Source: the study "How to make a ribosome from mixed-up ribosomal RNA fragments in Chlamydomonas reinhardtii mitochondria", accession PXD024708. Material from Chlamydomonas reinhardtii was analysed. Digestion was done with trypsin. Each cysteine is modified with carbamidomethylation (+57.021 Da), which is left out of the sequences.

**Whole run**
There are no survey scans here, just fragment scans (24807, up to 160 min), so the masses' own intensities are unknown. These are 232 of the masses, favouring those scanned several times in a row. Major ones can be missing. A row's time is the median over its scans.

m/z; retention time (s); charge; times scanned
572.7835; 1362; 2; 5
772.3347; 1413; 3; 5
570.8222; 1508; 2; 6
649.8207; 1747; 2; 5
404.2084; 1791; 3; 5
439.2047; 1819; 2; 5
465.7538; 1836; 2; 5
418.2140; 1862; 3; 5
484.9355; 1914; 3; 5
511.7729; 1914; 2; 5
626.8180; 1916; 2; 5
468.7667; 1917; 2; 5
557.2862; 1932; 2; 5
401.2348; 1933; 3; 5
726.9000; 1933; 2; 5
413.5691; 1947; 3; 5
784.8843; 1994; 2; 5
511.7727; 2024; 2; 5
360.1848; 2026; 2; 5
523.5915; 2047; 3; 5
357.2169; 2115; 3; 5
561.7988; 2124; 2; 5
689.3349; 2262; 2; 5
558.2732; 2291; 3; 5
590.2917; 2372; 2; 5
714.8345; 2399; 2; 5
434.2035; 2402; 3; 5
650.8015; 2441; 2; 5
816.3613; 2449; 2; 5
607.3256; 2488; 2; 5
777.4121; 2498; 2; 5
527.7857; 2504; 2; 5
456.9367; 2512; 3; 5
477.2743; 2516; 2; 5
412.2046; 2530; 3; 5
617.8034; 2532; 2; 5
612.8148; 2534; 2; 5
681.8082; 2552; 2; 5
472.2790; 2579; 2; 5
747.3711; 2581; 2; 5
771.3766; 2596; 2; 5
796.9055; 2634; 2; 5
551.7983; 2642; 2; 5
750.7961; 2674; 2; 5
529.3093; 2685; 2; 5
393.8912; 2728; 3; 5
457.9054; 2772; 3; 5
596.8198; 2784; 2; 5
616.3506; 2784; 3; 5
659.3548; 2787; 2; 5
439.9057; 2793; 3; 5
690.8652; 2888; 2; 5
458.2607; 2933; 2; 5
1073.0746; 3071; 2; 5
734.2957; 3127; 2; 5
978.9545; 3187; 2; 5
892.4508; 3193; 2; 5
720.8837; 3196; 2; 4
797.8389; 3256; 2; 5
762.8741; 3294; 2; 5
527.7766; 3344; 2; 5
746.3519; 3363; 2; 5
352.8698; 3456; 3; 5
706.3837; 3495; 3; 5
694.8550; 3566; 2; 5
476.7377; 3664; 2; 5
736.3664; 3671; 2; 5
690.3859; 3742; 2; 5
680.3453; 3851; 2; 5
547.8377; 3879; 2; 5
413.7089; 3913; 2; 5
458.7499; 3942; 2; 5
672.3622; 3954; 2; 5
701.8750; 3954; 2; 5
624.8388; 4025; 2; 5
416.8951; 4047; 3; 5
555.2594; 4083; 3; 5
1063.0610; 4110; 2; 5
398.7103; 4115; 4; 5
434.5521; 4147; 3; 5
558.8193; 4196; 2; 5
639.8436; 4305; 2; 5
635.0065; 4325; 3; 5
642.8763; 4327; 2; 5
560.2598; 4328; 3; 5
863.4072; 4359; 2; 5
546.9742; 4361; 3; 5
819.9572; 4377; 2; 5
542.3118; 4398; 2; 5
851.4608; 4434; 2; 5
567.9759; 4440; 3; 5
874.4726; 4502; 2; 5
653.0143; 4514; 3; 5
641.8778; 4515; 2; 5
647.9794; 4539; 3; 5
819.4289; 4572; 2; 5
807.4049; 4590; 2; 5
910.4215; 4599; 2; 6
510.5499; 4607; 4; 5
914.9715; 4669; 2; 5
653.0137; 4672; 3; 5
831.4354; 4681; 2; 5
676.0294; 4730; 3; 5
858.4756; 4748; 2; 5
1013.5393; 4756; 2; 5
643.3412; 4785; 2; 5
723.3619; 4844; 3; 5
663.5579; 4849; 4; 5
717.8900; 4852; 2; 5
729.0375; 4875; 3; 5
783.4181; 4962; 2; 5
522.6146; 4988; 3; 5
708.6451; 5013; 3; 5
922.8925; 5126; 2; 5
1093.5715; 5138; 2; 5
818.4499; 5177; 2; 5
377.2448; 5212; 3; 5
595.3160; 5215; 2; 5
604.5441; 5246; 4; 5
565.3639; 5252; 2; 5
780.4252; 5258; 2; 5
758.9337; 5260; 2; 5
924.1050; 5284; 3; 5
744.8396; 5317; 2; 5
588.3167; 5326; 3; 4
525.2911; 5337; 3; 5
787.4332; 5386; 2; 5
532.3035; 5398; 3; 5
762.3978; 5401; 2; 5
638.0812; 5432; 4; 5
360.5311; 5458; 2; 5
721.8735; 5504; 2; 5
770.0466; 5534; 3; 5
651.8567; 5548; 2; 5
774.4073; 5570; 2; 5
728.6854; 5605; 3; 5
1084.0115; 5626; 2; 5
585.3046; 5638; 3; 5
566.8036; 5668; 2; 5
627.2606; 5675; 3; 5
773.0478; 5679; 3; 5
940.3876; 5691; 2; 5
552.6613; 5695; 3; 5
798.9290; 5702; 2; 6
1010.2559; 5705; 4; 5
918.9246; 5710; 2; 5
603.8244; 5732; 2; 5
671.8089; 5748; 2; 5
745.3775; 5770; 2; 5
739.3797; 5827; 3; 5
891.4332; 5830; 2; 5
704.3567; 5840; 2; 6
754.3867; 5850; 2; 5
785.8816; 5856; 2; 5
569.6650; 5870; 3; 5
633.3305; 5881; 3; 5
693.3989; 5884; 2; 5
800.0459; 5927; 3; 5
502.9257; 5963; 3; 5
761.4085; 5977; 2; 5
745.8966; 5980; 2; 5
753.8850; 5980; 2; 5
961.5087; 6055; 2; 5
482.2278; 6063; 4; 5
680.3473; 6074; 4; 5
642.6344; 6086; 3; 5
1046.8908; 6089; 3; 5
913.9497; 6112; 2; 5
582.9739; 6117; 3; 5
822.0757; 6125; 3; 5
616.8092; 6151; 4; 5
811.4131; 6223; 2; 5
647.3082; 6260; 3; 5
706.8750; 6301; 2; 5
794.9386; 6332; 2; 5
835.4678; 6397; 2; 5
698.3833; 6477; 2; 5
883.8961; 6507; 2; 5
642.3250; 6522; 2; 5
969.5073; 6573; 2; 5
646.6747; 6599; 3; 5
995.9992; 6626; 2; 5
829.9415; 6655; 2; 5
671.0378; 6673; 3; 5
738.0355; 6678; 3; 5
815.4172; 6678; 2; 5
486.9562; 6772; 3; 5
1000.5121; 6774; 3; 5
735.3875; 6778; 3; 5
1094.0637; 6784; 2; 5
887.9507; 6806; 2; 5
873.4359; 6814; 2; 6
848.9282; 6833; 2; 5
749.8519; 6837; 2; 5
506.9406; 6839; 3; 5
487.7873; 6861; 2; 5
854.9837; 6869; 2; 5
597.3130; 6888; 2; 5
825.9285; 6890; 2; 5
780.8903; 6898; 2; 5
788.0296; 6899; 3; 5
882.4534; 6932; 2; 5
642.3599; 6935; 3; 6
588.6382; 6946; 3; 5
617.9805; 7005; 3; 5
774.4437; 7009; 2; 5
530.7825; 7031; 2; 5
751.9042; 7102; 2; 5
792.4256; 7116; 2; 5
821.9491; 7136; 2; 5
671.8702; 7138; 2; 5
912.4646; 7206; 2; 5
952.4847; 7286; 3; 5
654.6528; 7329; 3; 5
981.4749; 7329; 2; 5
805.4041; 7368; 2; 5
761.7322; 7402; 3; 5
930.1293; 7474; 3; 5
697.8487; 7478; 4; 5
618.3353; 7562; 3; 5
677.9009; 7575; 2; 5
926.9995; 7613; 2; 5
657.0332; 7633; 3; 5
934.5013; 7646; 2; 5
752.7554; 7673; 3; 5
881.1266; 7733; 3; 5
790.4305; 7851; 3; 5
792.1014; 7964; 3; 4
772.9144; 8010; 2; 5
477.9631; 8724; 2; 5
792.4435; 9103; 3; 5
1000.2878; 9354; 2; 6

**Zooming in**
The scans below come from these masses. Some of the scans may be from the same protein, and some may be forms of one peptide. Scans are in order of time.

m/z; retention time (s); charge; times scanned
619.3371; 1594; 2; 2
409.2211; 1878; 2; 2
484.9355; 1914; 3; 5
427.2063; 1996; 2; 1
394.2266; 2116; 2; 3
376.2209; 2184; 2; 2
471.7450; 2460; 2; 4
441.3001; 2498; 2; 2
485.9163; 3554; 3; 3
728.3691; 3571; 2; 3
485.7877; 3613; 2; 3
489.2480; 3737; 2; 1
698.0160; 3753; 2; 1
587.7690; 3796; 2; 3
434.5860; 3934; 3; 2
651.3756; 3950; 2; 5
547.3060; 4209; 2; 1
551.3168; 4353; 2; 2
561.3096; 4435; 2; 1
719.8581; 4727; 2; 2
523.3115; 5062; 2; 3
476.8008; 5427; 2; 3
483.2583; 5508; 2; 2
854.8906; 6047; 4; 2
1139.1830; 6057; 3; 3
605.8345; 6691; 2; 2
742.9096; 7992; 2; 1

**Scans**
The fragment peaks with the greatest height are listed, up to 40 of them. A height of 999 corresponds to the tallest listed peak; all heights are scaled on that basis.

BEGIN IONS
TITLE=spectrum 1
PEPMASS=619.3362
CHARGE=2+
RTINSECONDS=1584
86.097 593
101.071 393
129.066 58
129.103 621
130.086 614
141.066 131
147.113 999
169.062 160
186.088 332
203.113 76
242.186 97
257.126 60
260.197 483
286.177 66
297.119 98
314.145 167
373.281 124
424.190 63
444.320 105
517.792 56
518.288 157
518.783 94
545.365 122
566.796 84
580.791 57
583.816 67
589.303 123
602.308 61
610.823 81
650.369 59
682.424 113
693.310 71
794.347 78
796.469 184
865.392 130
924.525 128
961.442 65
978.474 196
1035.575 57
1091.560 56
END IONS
Possible peptides:
1) ANQQNHTALLK (99%)
Annotated peaks: 147.113: y1 +K, 260.197: y2 +L, 373.281: y3 +L, 444.320: y4 +A, 545.365: y5 +T, 682.424: y6 +H, 796.469: y7 +N, 924.525: y8 +Q, 583.816: y10++ +NQ, 186.088: b2 +AN, 314.145: b3 +Q, 693.310: b6 +QNH, 794.347: b7 +T, 865.392: b8 +A, 978.474: b9 +L, 1091.560: b10 +L, 129.103: y1-H2O, 130.086: y1-NH3, 242.186: y2-H2O, 517.792: y9-H2O++, 518.288: y9-NH3++, 169.062: b2-NH3, 297.119: b3-NH3, 424.190: b4-H2O, 961.442: b9-NH3, 610.823: parent-NH3++, 257.126: internal-QQ, 286.177: internal-TAL, 86.097: imm(L/I), 101.071: imm(Q)

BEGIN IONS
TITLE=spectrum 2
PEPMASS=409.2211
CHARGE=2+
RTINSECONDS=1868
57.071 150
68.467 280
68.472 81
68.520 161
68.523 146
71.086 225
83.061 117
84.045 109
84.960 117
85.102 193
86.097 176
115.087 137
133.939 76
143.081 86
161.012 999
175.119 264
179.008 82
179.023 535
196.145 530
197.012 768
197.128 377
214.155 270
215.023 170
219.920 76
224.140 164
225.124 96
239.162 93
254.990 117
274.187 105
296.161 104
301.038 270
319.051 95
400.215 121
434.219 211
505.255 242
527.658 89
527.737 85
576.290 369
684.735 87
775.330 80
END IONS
Possible peptides:
1) QLAACVR (90%)
Annotated peaks: 175.119: y1 +R, 274.187: y2 +V, 434.219: y3 +C, 505.255: y4 +A, 576.290: y5 +A, 224.140: b2-H2O, 225.124: b2-NH3, 296.161: b3-NH3, 214.155: a2, 400.215: parent-H2O++, 84.045: imm(Q-NH3), 86.097: imm(L/I)

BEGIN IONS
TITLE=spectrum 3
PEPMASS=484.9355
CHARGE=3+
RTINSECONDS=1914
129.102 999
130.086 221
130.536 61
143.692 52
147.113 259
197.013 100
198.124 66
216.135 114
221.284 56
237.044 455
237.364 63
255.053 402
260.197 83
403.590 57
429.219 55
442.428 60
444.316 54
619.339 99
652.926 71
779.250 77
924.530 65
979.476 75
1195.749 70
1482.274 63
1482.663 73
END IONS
Relative to scan 1, this peptide measures about 215.13 Da heavier. Recurring here: scan 1's y1, y2, y4 and y8.
Possible peptides:
1) SKANQQNHTALLK (90%)
Annotated peaks: 147.113: y1 +K, 260.197: y2 +L, 444.316: y4 +AL, 924.530: y8, 619.339: y11++ +ANQ, 216.135: b2 +SK, 129.102: y1-H2O, 130.086: y1-NH3, 198.124: b2-H2O

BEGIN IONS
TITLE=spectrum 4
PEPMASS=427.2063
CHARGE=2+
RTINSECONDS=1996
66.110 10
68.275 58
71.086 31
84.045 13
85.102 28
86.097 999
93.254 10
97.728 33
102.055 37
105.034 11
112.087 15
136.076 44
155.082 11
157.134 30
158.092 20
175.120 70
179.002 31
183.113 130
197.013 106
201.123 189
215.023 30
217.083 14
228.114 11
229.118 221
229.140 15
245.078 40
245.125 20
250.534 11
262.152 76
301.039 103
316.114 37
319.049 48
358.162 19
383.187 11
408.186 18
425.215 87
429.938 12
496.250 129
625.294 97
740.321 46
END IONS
Possible peptides:
1) LDEAYSR (99%)
Annotated peaks: 175.120: y1 +R, 262.152: y2 +S, 425.215: y3 +Y, 496.250: y4 +A, 625.294: y5 +E, 740.321: y6 +D, 229.118: b2 +LD, 358.162: b3 +E, 158.092: y1-NH3, 245.125: y2-NH3, 408.186: y3-NH3, 201.123: a2, 217.083: internal-DE-CO, 245.078: internal-DE, 316.114: internal-DEA, 84.045: imm(E-H2O), 86.097: imm(L/I), 102.055: imm(E), 112.087: imm(R-NH3), 136.076: imm(Y)

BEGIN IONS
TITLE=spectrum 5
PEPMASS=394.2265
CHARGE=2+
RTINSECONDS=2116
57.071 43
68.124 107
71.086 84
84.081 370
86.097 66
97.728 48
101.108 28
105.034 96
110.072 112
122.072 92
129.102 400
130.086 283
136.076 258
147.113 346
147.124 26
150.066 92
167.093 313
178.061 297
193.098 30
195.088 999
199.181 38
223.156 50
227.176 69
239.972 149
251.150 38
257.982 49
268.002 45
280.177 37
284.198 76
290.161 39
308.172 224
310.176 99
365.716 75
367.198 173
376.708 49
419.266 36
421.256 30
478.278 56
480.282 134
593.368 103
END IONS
Possible peptides:
1) GHILGYK (99%)
Annotated peaks: 147.113: y1 +K, 310.176: y2 +Y, 367.198: y3 +G, 480.282: y4 +L, 593.368: y5 +I, 365.716: y6++ +H, 195.088: b2 +GH, 308.172: b3 +I, 421.256: b4 +L, 478.278: b5 +G, 129.102: y1-H2O, 130.086: y1-NH3, 290.161: b3-H2O, 167.093: a2, 280.177: a3, 199.181: internal-IL-CO, 223.156: internal-HI-CO, 227.176: internal-IL, 251.150: internal-HI, 284.198: internal-ILG, 84.081: imm(K-NH3), 86.097: imm(L/I), 101.108: imm(K), 110.072: imm(H), 136.076: imm(Y)

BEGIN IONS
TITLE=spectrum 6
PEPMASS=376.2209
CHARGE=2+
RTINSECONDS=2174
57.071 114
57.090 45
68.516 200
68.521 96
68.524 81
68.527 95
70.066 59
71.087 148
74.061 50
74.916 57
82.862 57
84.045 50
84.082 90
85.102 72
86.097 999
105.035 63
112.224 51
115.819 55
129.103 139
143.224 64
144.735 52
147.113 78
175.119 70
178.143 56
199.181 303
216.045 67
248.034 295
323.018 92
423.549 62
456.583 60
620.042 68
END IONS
Possible peptides: unknown

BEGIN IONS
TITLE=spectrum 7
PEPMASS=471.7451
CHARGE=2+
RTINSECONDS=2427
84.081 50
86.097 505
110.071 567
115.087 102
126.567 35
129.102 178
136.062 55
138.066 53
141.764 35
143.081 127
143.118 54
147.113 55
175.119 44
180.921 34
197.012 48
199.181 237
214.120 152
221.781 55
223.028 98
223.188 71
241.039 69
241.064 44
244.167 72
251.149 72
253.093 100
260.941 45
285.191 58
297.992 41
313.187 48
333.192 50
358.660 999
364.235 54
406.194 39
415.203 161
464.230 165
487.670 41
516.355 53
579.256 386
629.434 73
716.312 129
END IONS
Possible peptides:
1) LLHDMTGR (99%)
Annotated peaks: 175.119: y1 +R, 333.192: y3 +TG, 464.230: y4 +M, 579.256: y5 +D, 716.312: y6 +H, 358.660: y6++, 415.203: y7++ +L, 364.235: b3 +LLH, 406.194: y7-H2O++, 199.181: a2, 251.149: internal-LH, 253.093: internal-HD, 86.097: imm(L/I), 110.071: imm(H)
Likely co-fragmented peptide: AAAVLGAIKK [z=2] - 143.081: b2, 147.113: y1, 214.120: b3, 313.187: b4, 516.355: y5, 629.434: y6

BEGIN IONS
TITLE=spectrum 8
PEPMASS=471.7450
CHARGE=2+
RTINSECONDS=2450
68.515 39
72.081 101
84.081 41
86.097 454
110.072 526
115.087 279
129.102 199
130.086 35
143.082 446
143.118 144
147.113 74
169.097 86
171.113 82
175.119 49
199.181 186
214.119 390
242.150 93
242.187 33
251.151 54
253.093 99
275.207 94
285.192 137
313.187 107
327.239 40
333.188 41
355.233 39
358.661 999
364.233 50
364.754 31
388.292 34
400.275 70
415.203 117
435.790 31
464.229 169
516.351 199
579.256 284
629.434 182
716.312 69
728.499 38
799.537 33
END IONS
Same precursor as scan 7 and at about the same time. Recurring here: scan 7's b3, y1, y3, y4, y5, y6, y6++ and y7++.
Possible peptides:
1) LLHDMTGR (99%)
Annotated peaks: 175.119: y1 +R, 333.188: y3 +TG, 464.229: y4 +M, 579.256: y5 +D, 716.312: y6 +H, 358.661: y6++, 415.203: y7++ +L, 364.233: b3 +LLH, 199.181: a2, 251.151: internal-LH, 253.093: internal-HD, 86.097: imm(L/I), 110.072: imm(H)
Likely co-fragmented peptide: AAAVLGAIKK [z=2] - 143.082: b2, 147.113: y1, 214.119: b3, 275.207: y2, 313.187: b4, 388.292: y3, 516.351: y5, 629.434: y6, 728.499: y7, 799.537: y8

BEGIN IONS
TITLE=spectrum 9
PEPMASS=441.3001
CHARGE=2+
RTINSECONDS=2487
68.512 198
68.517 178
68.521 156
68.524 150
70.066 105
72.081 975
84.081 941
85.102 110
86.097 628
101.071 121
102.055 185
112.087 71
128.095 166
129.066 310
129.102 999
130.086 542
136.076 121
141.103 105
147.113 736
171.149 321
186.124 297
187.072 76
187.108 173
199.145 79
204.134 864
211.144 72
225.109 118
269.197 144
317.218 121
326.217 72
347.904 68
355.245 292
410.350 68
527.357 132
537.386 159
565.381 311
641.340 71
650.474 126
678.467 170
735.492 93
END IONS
Possible peptides:
1) VVRPLLGK (98%)
Annotated peaks: 147.113: y1 +K, 204.134: y2 +G, 317.218: y3 +L, 527.357: y5 +PL, 199.145: b2 +VV, 355.245: b3 +R, 565.381: b5 +PL, 678.467: b6 +L, 735.492: b7 +G, 129.102: y1-H2O, 130.086: y1-NH3, 186.124: y2-H2O, 187.108: y2-NH3, 171.149: a2, 537.386: a5, 650.474: a6, 211.144: internal-PL, 70.066: imm(P), 72.081: imm(V), 84.081: imm(K-NH3), 86.097: imm(L/I), 112.087: imm(R-NH3)

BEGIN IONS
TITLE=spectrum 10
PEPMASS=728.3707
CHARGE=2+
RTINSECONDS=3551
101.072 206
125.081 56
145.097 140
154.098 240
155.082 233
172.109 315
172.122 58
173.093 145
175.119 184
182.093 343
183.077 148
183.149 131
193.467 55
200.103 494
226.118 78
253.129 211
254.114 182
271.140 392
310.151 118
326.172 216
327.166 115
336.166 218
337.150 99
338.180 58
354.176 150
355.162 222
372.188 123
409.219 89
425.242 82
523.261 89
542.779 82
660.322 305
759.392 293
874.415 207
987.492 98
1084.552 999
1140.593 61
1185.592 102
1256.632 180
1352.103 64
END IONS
Possible peptides:
1) QAATPLDVHNAYR (99%)
Annotated peaks: 175.119: y1 +R, 338.180: y2 +Y, 409.219: y3 +A, 523.261: y4 +N, 660.322: y5 +H, 759.392: y6 +V, 874.415: y7 +D, 987.492: y8 +L, 1084.552: y9 +P, 542.779: y9++, 1185.592: y10 +T, 1256.632: y11 +A, 200.103: b2 +QA, 271.140: b3 +A, 372.188: b4 +T, 182.093: b2-H2O, 183.077: b2-NH3, 253.129: b3-H2O, 254.114: b3-NH3, 354.176: b4-H2O, 355.162: b4-NH3, 101.072: a1, 172.109: a2, 145.097: internal-AT-CO, 155.082: internal-AT-H2O, 173.093: internal-AT, 326.172: internal-PLD, 425.242: internal-PLDV

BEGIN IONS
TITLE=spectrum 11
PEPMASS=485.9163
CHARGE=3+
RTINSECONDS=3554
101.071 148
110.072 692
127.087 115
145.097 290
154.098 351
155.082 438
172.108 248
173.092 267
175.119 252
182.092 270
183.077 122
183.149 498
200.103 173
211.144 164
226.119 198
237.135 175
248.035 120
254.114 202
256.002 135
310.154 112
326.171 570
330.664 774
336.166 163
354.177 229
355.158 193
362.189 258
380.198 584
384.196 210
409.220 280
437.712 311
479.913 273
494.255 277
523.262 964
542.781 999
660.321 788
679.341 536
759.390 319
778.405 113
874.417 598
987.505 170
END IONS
Same neutral mass as scan 10, at another charge and at about the same time. Recurring here: that scan's y1, y3, y4, y5, y6, y7, y8 and y9++.
Possible peptides:
1) QAATPLDVHNAYR (99%)
Annotated peaks: 175.119: y1 +R, 409.220: y3 +AY, 523.262: y4 +N, 660.321: y5 +H, 330.664: y5++, 759.390: y6 +V, 380.198: y6++, 874.417: y7 +D, 437.712: y7++, 987.505: y8 +L, 494.255: y8++, 542.781: y9++ +P, 200.103: b2 +QA, 182.092: b2-H2O, 183.077: b2-NH3, 254.114: b3-NH3, 354.177: b4-H2O, 355.158: b4-NH3, 679.341: b7-H2O, 778.405: b8-H2O, 101.071: a1, 172.108: a2, 479.913: parent-H2O+++, 145.097: internal-AT-CO, 155.082: internal-AT-H2O, 173.092: internal-AT, 183.149: internal-PL-CO, 211.144: internal-PL, 237.135: internal-VH, 326.171: internal-PLD, 110.072: imm(H)

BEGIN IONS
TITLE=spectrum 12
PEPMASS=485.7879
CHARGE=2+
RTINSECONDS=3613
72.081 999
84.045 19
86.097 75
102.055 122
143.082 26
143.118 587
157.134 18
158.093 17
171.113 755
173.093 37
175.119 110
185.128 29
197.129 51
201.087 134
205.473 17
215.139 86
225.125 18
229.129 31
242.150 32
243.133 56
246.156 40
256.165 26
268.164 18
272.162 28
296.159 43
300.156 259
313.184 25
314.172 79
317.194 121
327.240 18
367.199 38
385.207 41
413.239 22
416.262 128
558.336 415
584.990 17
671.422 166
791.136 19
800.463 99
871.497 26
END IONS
Possible peptides:
1) VAELAAVAAR (99%)
Annotated peaks: 175.119: y1 +R, 246.156: y2 +A, 317.194: y3 +A, 416.262: y4 +V, 558.336: y6 +AA, 671.422: y7 +L, 800.463: y8 +E, 871.497: y9 +A, 171.113: b2 +VA, 300.156: b3 +E, 413.239: b4 +L, 158.093: y1-NH3, 229.129: y2-NH3, 143.118: a2, 272.162: a3, 143.082: internal-AA, 157.134: internal-LA-CO, 173.093: internal-AE-CO, 185.128: internal-LA, 201.087: internal-AE, 215.139: internal-EL-CO, 225.125: internal-EL-H2O, 242.150: internal-AAV, 243.133: internal-EL, 256.165: internal-LAA, 296.159: internal-AEL-H2O, 314.172: internal-AEL, 385.207: internal-AELA, 72.081: imm(V), 84.045: imm(E-H2O), 86.097: imm(L/I), 102.055: imm(E)

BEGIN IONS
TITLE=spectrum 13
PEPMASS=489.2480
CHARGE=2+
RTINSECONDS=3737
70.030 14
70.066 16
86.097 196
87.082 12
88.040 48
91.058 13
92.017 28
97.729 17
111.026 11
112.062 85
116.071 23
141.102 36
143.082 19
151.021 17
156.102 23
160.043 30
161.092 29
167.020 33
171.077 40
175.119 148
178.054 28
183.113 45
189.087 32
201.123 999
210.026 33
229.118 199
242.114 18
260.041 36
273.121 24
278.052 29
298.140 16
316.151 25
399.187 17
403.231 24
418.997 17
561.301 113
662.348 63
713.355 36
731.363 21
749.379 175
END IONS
Possible peptides:
1) DLSTASLDR (85%)
2) another sequence or form (15%)
Annotated peaks: 175.119: y1 +R, 403.231: y3 +LD, 561.301: y5 +AS, 662.348: y6 +T, 749.379: y7 +S, 229.118: b2 +DL, 316.151: b3 +S, 273.121: y2-NH3, 731.363: y7-H2O, 298.140: b3-H2O, 399.187: b4-H2O, 88.040: a1, 201.123: a2, 161.092: internal-ST-CO, 171.077: internal-ST-H2O, 189.087: internal-ST, 86.097: imm(L/I)

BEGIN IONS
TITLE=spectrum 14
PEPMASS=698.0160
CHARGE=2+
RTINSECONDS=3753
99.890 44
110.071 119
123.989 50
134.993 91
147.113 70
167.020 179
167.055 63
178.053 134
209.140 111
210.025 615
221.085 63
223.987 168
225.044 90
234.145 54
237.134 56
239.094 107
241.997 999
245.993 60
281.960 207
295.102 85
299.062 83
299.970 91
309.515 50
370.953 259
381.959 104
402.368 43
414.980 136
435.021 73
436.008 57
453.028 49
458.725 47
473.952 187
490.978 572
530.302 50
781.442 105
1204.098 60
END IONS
Possible peptides: no confident match

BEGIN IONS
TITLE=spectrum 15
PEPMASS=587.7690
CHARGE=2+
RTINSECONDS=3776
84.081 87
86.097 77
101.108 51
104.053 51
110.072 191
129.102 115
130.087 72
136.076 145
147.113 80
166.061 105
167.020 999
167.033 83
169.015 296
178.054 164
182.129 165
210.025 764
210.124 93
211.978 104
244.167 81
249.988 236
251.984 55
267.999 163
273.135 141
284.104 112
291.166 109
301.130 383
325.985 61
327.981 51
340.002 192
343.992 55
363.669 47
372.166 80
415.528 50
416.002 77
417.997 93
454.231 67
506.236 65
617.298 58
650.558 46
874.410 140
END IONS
Possible peptides:
1) YHAWYYGSK (99%)
Annotated peaks: 147.113: y1 +K, 291.166: y3 +GS, 454.231: y4 +Y, 617.298: y5 +Y, 874.410: y7 +AW, 506.236: y8++ +H, 301.130: b2 +YH, 372.166: b3 +A, 129.102: y1-H2O, 130.087: y1-NH3, 273.135: a2, 84.081: imm(K-NH3), 101.108: imm(K), 110.072: imm(H), 136.076: imm(Y)

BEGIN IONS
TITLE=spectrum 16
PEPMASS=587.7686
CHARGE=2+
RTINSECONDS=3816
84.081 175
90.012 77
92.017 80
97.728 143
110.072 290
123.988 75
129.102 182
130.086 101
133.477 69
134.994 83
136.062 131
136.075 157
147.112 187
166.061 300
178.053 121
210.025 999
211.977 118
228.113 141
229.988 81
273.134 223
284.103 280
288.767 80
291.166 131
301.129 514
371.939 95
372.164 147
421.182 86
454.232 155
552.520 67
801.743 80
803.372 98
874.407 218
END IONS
The same precursor as scan 15. Shared peaks include scan 15's b2, b3, y1, y3, y4 and y7.
Possible peptides:
1) YHAWYYGSK (99%)
Annotated peaks: 147.112: y1 +K, 291.166: y3 +GS, 454.232: y4 +Y, 803.372: y6 +WY, 874.407: y7 +A, 301.129: b2 +YH, 372.164: b3 +A, 129.102: y1-H2O, 130.086: y1-NH3, 273.134: a2, 84.081: imm(K-NH3), 110.072: imm(H), 136.075: imm(Y)

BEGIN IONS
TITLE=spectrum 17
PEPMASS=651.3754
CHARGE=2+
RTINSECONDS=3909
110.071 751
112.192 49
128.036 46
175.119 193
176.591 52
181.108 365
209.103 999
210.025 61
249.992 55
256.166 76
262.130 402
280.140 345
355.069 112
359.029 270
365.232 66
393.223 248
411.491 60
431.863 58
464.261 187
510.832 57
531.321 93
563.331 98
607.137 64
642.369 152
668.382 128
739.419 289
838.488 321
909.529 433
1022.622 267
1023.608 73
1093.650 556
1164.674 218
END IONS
Possible peptides:
1) HAALAVAHTAALR (99%)
Annotated peaks: 175.119: y1 +R, 531.321: y5, 668.382: y6 +H, 739.419: y7 +A, 838.488: y8 +V, 909.529: y9 +A, 1022.622: y10 +L, 1093.650: y11 +A, 1164.674: y12 +A, 209.103: b2 +HA, 280.140: b3 +A, 393.223: b4 +L, 464.261: b5 +A, 563.331: b6 +V, 262.130: b3-H2O, 181.108: a2, 365.232: a4, 642.369: parent-H2O++, 256.166: internal-AAL, 110.071: imm(H)

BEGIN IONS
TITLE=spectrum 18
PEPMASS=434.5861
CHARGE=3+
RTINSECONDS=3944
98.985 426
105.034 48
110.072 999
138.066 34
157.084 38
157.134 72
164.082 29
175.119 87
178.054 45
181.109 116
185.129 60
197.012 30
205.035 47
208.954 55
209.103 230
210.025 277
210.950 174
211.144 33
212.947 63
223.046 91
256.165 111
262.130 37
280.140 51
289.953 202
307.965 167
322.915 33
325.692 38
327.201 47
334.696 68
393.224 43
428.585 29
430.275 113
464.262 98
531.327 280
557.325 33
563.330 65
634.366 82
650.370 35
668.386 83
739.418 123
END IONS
The same neutral mass as scan 17, in a different charge state. The peaks in common include that scan's b3, b4, b5, b6, y1, y5, y6 and y7.
Possible peptides:
1) HAALAVAHTAALR (99%)
Annotated peaks: 175.119: y1 +R, 430.275: y4 +AAL, 531.327: y5 +T, 668.386: y6 +H, 334.696: y6++, 739.418: y7 +A, 209.103: b2 +HA, 280.140: b3 +A, 393.224: b4 +L, 464.262: b5 +A, 563.330: b6 +V, 634.366: b7 +A, 650.370: y6-H2O, 325.692: y6-H2O++, 262.130: b3-H2O, 181.109: a2, 428.585: parent-H2O+++, 157.134: internal-AL-CO, 185.129: internal-AL, 256.165: internal-AAL, 327.201: internal-AALA, 110.072: imm(H)

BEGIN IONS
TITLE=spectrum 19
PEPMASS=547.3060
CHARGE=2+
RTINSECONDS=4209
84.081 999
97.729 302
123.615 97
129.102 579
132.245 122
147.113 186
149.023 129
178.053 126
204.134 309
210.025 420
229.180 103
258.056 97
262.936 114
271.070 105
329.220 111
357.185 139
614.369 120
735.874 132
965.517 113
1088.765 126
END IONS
Possible peptides:
1) KEVAWYLGK (90%)
Annotated peaks: 147.113: y1 +K, 204.134: y2 +G, 965.517: y8, 129.102: y1-H2O, 329.220: a3, 84.081: imm(K-NH3)

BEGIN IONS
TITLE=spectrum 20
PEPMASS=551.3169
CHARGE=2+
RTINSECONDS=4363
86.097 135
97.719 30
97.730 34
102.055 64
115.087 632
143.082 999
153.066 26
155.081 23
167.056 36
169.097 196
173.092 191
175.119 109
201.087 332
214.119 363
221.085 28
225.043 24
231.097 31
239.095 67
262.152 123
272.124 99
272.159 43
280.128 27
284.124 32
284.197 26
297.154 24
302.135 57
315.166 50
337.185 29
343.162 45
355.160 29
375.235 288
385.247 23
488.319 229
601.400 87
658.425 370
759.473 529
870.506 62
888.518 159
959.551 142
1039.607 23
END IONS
Possible peptides:
1) AAAETGLILSR (99%)
Annotated peaks: 175.119: y1 +R, 262.152: y2 +S, 375.235: y3 +L, 488.319: y4 +I, 601.400: y5 +L, 658.425: y6 +G, 759.473: y7 +T, 888.518: y8 +E, 959.551: y9 +A, 143.082: b2 +AA, 214.119: b3 +A, 343.162: b4 +E, 870.506: y8-H2O, 115.087: a2, 315.166: a4, 173.092: internal-AE-CO, 201.087: internal-AE, 231.097: internal-ET, 272.124: internal-AAE, 272.159: internal-TGL, 284.124: internal-AET-H2O, 284.197: internal-GLI, 302.135: internal-AET, 385.247: internal-TGLI, 86.097: imm(L/I), 102.055: imm(E)

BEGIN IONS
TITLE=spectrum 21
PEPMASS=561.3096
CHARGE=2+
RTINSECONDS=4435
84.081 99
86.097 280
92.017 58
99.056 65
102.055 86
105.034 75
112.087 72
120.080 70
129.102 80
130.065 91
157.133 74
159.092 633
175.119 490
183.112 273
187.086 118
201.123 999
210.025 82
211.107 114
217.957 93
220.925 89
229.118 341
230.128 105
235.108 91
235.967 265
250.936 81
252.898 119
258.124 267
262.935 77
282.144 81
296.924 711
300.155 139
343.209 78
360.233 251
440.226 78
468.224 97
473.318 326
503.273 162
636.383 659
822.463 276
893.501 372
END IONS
Possible peptides:
1) EVAWYLGKR (99%)
Annotated peaks: 175.119: y1 +R, 360.233: y3 +GK, 473.318: y4 +L, 636.383: y5 +Y, 822.463: y6 +W, 893.501: y7 +A, 229.118: b2 +EV, 300.155: b3 +A, 343.209: y3-NH3, 211.107: b2-H2O, 282.144: b3-H2O, 468.224: b4-H2O, 102.055: a1, 201.123: a2, 230.128: internal-AW-CO, 258.124: internal-AW, 84.081: imm(K-NH3), 86.097: imm(L/I), 112.087: imm(R-NH3), 159.092: imm(W)

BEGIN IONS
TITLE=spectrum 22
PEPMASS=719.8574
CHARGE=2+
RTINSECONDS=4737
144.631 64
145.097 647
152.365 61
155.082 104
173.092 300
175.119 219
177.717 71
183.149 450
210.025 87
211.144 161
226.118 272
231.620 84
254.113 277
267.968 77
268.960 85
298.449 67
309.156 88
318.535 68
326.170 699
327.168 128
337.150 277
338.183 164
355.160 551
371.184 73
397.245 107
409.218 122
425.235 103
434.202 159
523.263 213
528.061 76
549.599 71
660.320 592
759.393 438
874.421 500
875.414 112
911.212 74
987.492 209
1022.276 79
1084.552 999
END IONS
Compared with scan 10, this peptide measures about 17.03 Da lighter. Shared peaks include scan 10's y2, y3, y4, y5, y6, y7, y8 and y9. Moved by the same mass: scan 10's b3 to 254.113, b4 to 355.160.
Possible peptides:
1) [Gln->pyro-Glu]-QAATPLDVHNAYR (99%)
Annotated peaks: 175.119: y1 +R, 338.183: y2 +Y, 409.218: y3 +A, 523.263: y4 +N, 660.320: y5 +H, 759.393: y6 +V, 874.421: y7 +D, 987.492: y8 +L, 1084.552: y9 +P, 254.113: b3 +[Gln->pyro-Glu]-QAA, 355.160: b4 +T, 337.150: b4-H2O, 434.202: b5-H2O, 155.082: a2, 226.118: a3, 327.168: a4, 145.097: internal-AT-CO, 173.092: internal-AT, 183.149: internal-PL-CO, 211.144: internal-PL, 326.170: internal-PLD

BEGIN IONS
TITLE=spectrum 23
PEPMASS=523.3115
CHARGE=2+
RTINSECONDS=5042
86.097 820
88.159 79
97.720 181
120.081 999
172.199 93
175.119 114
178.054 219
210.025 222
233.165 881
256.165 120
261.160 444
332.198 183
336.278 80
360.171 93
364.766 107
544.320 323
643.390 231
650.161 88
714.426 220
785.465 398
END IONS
Possible peptides:
1) FLAAVGAQLR (99%)
Annotated peaks: 175.119: y1 +R, 544.320: y5, 643.390: y6 +V, 714.426: y7 +A, 785.465: y8 +A, 261.160: b2 +FL, 332.198: b3 +A, 233.165: a2, 256.165: internal-LAA, 86.097: imm(L/I), 120.081: imm(F)

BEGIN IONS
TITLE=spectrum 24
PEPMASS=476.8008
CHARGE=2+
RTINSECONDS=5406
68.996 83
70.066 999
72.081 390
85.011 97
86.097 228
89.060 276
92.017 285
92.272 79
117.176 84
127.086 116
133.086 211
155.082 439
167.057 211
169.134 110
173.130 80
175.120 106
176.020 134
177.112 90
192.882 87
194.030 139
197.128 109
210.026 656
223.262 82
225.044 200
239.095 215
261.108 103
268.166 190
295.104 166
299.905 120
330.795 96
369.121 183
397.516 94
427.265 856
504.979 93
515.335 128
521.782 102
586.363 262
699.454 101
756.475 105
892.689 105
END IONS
Possible peptides:
1) VPGLAQVLR (99%)
Annotated peaks: 175.120: y1 +R, 515.335: y4 +QVL, 586.363: y5 +A, 699.454: y6 +L, 756.475: y7 +G, 427.265: y8++ +P, 197.128: b2 +VP, 169.134: a2, 127.086: internal-PG-CO, 155.082: internal-PG, 268.166: internal-PGL, 70.066: imm(P), 72.081: imm(V), 86.097: imm(L/I)

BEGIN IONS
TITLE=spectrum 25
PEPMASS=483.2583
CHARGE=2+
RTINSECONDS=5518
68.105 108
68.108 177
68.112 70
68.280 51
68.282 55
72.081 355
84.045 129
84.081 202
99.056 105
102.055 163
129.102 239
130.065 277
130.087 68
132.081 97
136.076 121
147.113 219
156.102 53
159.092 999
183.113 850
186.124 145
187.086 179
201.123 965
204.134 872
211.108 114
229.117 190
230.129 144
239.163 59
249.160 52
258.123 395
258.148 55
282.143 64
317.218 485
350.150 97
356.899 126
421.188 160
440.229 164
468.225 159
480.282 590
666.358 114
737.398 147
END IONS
Relative to scan 21, the neutral mass is about 156.10 Da lighter. Shared peaks include that scan's b2. Shifted by that mass: that scan's y3 to 204.134 (y2 here), y4 to 317.218 (y3 here), y5 to 480.282 (y4 here), y6 to 666.358 (y5 here), y7 to 737.398 (y6 here).
Possible peptides:
1) EVAWYLGK (99%)
Annotated peaks: 147.113: y1 +K, 204.134: y2 +G, 317.218: y3 +L, 480.282: y4 +Y, 666.358: y5 +W, 737.398: y6 +A, 229.117: b2 +EV, 129.102: y1-H2O, 130.087: y1-NH3, 186.124: y2-H2O, 211.108: b2-H2O, 282.143: b3-H2O, 468.225: b4-H2O, 102.055: a1, 201.123: a2, 230.129: internal-AW-CO, 258.123: internal-AW, 350.150: internal-WY, 421.188: internal-AWY, 72.081: imm(V), 84.045: imm(E-H2O), 84.081: imm(K-NH3), 136.076: imm(Y), 159.092: imm(W)

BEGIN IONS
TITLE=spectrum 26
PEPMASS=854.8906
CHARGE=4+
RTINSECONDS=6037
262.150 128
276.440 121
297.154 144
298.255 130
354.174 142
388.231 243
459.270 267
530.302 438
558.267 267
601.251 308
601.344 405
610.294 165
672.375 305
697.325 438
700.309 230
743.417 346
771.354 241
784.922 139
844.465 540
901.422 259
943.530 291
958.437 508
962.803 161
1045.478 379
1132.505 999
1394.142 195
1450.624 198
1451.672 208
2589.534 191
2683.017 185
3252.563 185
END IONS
Possible peptides:
1) AAEEEAVAEATGGSSSSSSNSSSSGSSAVTAAAAAAAAR via the M+1 peak (90%)
Annotated peaks: 388.231: y4, 459.270: y5 +A, 530.302: y6 +A, 601.344: y7 +A, 672.375: y8 +A, 743.417: y9 +A, 844.465: y10 +T, 943.530: y11 +V, 601.251: b6, 700.309: b7 +V, 771.354: b8 +A

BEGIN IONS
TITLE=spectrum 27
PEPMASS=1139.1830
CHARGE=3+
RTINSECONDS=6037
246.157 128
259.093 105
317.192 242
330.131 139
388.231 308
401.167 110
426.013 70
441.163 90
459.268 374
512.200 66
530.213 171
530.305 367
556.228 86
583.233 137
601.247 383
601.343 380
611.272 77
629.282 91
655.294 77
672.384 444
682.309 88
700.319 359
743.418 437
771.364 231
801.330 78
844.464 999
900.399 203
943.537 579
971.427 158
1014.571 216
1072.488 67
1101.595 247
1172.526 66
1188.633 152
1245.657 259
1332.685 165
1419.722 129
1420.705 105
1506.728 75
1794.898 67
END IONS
Possible peptides:
1) AAEEEAVAEATGGSSSSSSNSSSSGSSAVTAAAAAAAAR (99%)
Annotated peaks: 246.157: y2 +AR, 317.192: y3 +A, 388.231: y4 +A, 459.268: y5 +A, 530.305: y6 +A, 601.343: y7 +A, 672.384: y8 +A, 743.418: y9 +A, 844.464: y10 +T, 943.537: y11 +V, 1014.571: y12 +A, 1101.595: y13 +S, 1188.633: y14 +S, 1245.657: y15 +G, 1332.685: y16 +S, 1419.722: y17 +S, 1172.526: y28++, 401.167: b4, 530.213: b5 +E, 601.247: b6 +A, 700.319: b7 +V, 771.364: b8 +A, 900.399: b9 +E, 971.427: b10 +A, 1072.488: b11 +T, 512.200: b5-H2O, 583.233: b6-H2O, 682.309: b7-H2O, 259.093: internal-EE, 330.131: internal-AEE

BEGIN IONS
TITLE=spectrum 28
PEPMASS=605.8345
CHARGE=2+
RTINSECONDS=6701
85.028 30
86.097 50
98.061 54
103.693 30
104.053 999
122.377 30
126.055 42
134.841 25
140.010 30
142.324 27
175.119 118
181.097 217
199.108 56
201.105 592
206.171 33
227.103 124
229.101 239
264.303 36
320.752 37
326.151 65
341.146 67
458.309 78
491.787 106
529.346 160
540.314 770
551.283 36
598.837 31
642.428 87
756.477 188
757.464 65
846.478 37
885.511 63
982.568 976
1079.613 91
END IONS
Possible peptides:
1) MPPENLAGLLR (99%)
Annotated peaks: 175.119: y1 +R, 458.309: y4 +GLL, 529.346: y5 +A, 642.428: y6 +L, 756.477: y7 +N, 885.511: y8 +E, 982.568: y9 +P, 491.787: y9++, 1079.613: y10 +P, 540.314: y10++, 229.101: b2 +MP, 326.151: b3 +P, 201.105: a2, 199.108: internal-PE-CO, 227.103: internal-PE, 341.146: internal-PEN, 551.283: internal-PPENL, 86.097: imm(L/I), 104.053: imm(M)

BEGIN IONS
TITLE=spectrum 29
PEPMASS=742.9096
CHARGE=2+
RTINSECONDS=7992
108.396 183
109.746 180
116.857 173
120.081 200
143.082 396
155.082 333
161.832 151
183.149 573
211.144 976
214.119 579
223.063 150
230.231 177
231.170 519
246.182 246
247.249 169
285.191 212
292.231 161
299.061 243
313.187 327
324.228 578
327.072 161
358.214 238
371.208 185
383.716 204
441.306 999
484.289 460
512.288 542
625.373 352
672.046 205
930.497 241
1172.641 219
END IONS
Possible peptides:
1) AAAVLEWLQAADVK (90%)
Annotated peaks: 246.182: y2 +VK, 930.497: y8, 1172.641: y10 +LE, 143.082: b2 +AA, 214.119: b3 +A, 313.187: b4 +V, 285.191: a4

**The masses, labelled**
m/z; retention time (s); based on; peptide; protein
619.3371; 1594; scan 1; ANQQNHTALLK; Uncharacterized protein (A8I0Y2)
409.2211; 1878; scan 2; QLAACVR; Uncharacterized protein (A0A2K3CVT3)
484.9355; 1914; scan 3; SKANQQNHTALLK; Uncharacterized protein (A8I0Y2)
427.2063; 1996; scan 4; LDEAYSR; Uncharacterized protein (A0A2K3DTE5)
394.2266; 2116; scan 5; GHILGYK; Uncharacterized protein (A8I0Y2)
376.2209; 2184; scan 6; no label; -
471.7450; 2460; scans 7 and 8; LLHDMTGR; Uncharacterized protein (A0A2K3DTE5)
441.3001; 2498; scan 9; VVRPLLGK; Uncharacterized protein (A0A2K3CVT3)
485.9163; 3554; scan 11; QAATPLDVHNAYR; Uncharacterized protein (A0A2K3CVT3)
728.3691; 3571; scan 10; QAATPLDVHNAYR; Uncharacterized protein (A0A2K3CVT3)
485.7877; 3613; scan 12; VAELAAVAAR; Uncharacterized protein (A0A2K3DTE5)
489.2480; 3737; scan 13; DLSTASLDR; Uncharacterized protein (A0A2K3DTE5)
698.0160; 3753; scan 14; no label; -
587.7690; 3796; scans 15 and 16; YHAWYYGSK; Uncharacterized protein (A0A2K3DTE5)
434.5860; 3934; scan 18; HAALAVAHTAALR; Uncharacterized protein (A0A2K3DTE5)
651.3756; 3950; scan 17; HAALAVAHTAALR; Uncharacterized protein (A0A2K3DTE5)
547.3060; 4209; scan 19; KEVAWYLGK; Uncharacterized protein (A8I0Y2)
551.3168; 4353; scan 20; AAAETGLILSR; Uncharacterized protein (A0A2K3CVT3)
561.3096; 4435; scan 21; EVAWYLGKR; Uncharacterized protein (A8I0Y2)
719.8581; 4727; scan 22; [Gln->pyro-Glu]-QAATPLDVHNAYR; Uncharacterized protein (A0A2K3CVT3)
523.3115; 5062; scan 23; FLAAVGAQLR; Uncharacterized protein (A0A2K3DTE5)
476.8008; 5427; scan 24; VPGLAQVLR; Uncharacterized protein (A0A2K3CVT3)
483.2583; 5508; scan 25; EVAWYLGK; Uncharacterized protein (A8I0Y2)
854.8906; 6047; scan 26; AAEEEAVAEATGGSSSSSSNSSSSGSSAVTAAAAAAAAR via the M+1 peak; Uncharacterized protein (A0A2K3DTE5)
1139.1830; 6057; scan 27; AAEEEAVAEATGGSSSSSSNSSSSGSSAVTAAAAAAAAR; Uncharacterized protein (A0A2K3DTE5)
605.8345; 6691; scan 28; MPPENLAGLLR; Uncharacterized protein (A0A2K3DTE5)
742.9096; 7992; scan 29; AAAVLEWLQAADVK; Uncharacterized protein (A0A2K3CVT3)

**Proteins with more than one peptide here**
- Scans 1, 3, 5, 19, 21 and 25: 6 peptides of Uncharacterized protein (CHLRE_10g459250v5, A8I0Y2). These scans cover residues 12-18, 20-32 and 40-49 of its 108 residues.
- Scans 2, 9, 10, 11, 20, 22, 24 and 29: 6 peptides of Uncharacterized protein (CHLRE_16g675188v5, A0A2K3CVT3). These scans cover residues 99-111, 177-185, 202-219, 319-326 and 338-351 of its 352 residues.
- Scans 4, 7, 8, 12, 13, 15, 16, 17, 18, 23, 26, 27 and 28: 9 peptides of Uncharacterized protein (CHLRE_04g217904v5, A0A2K3DTE5). These scans cover residues 152-160, 204-242, 248-257, 270-282, 288-295, 300-306, 375-385, 463-472 and 521-529 of its 653 residues.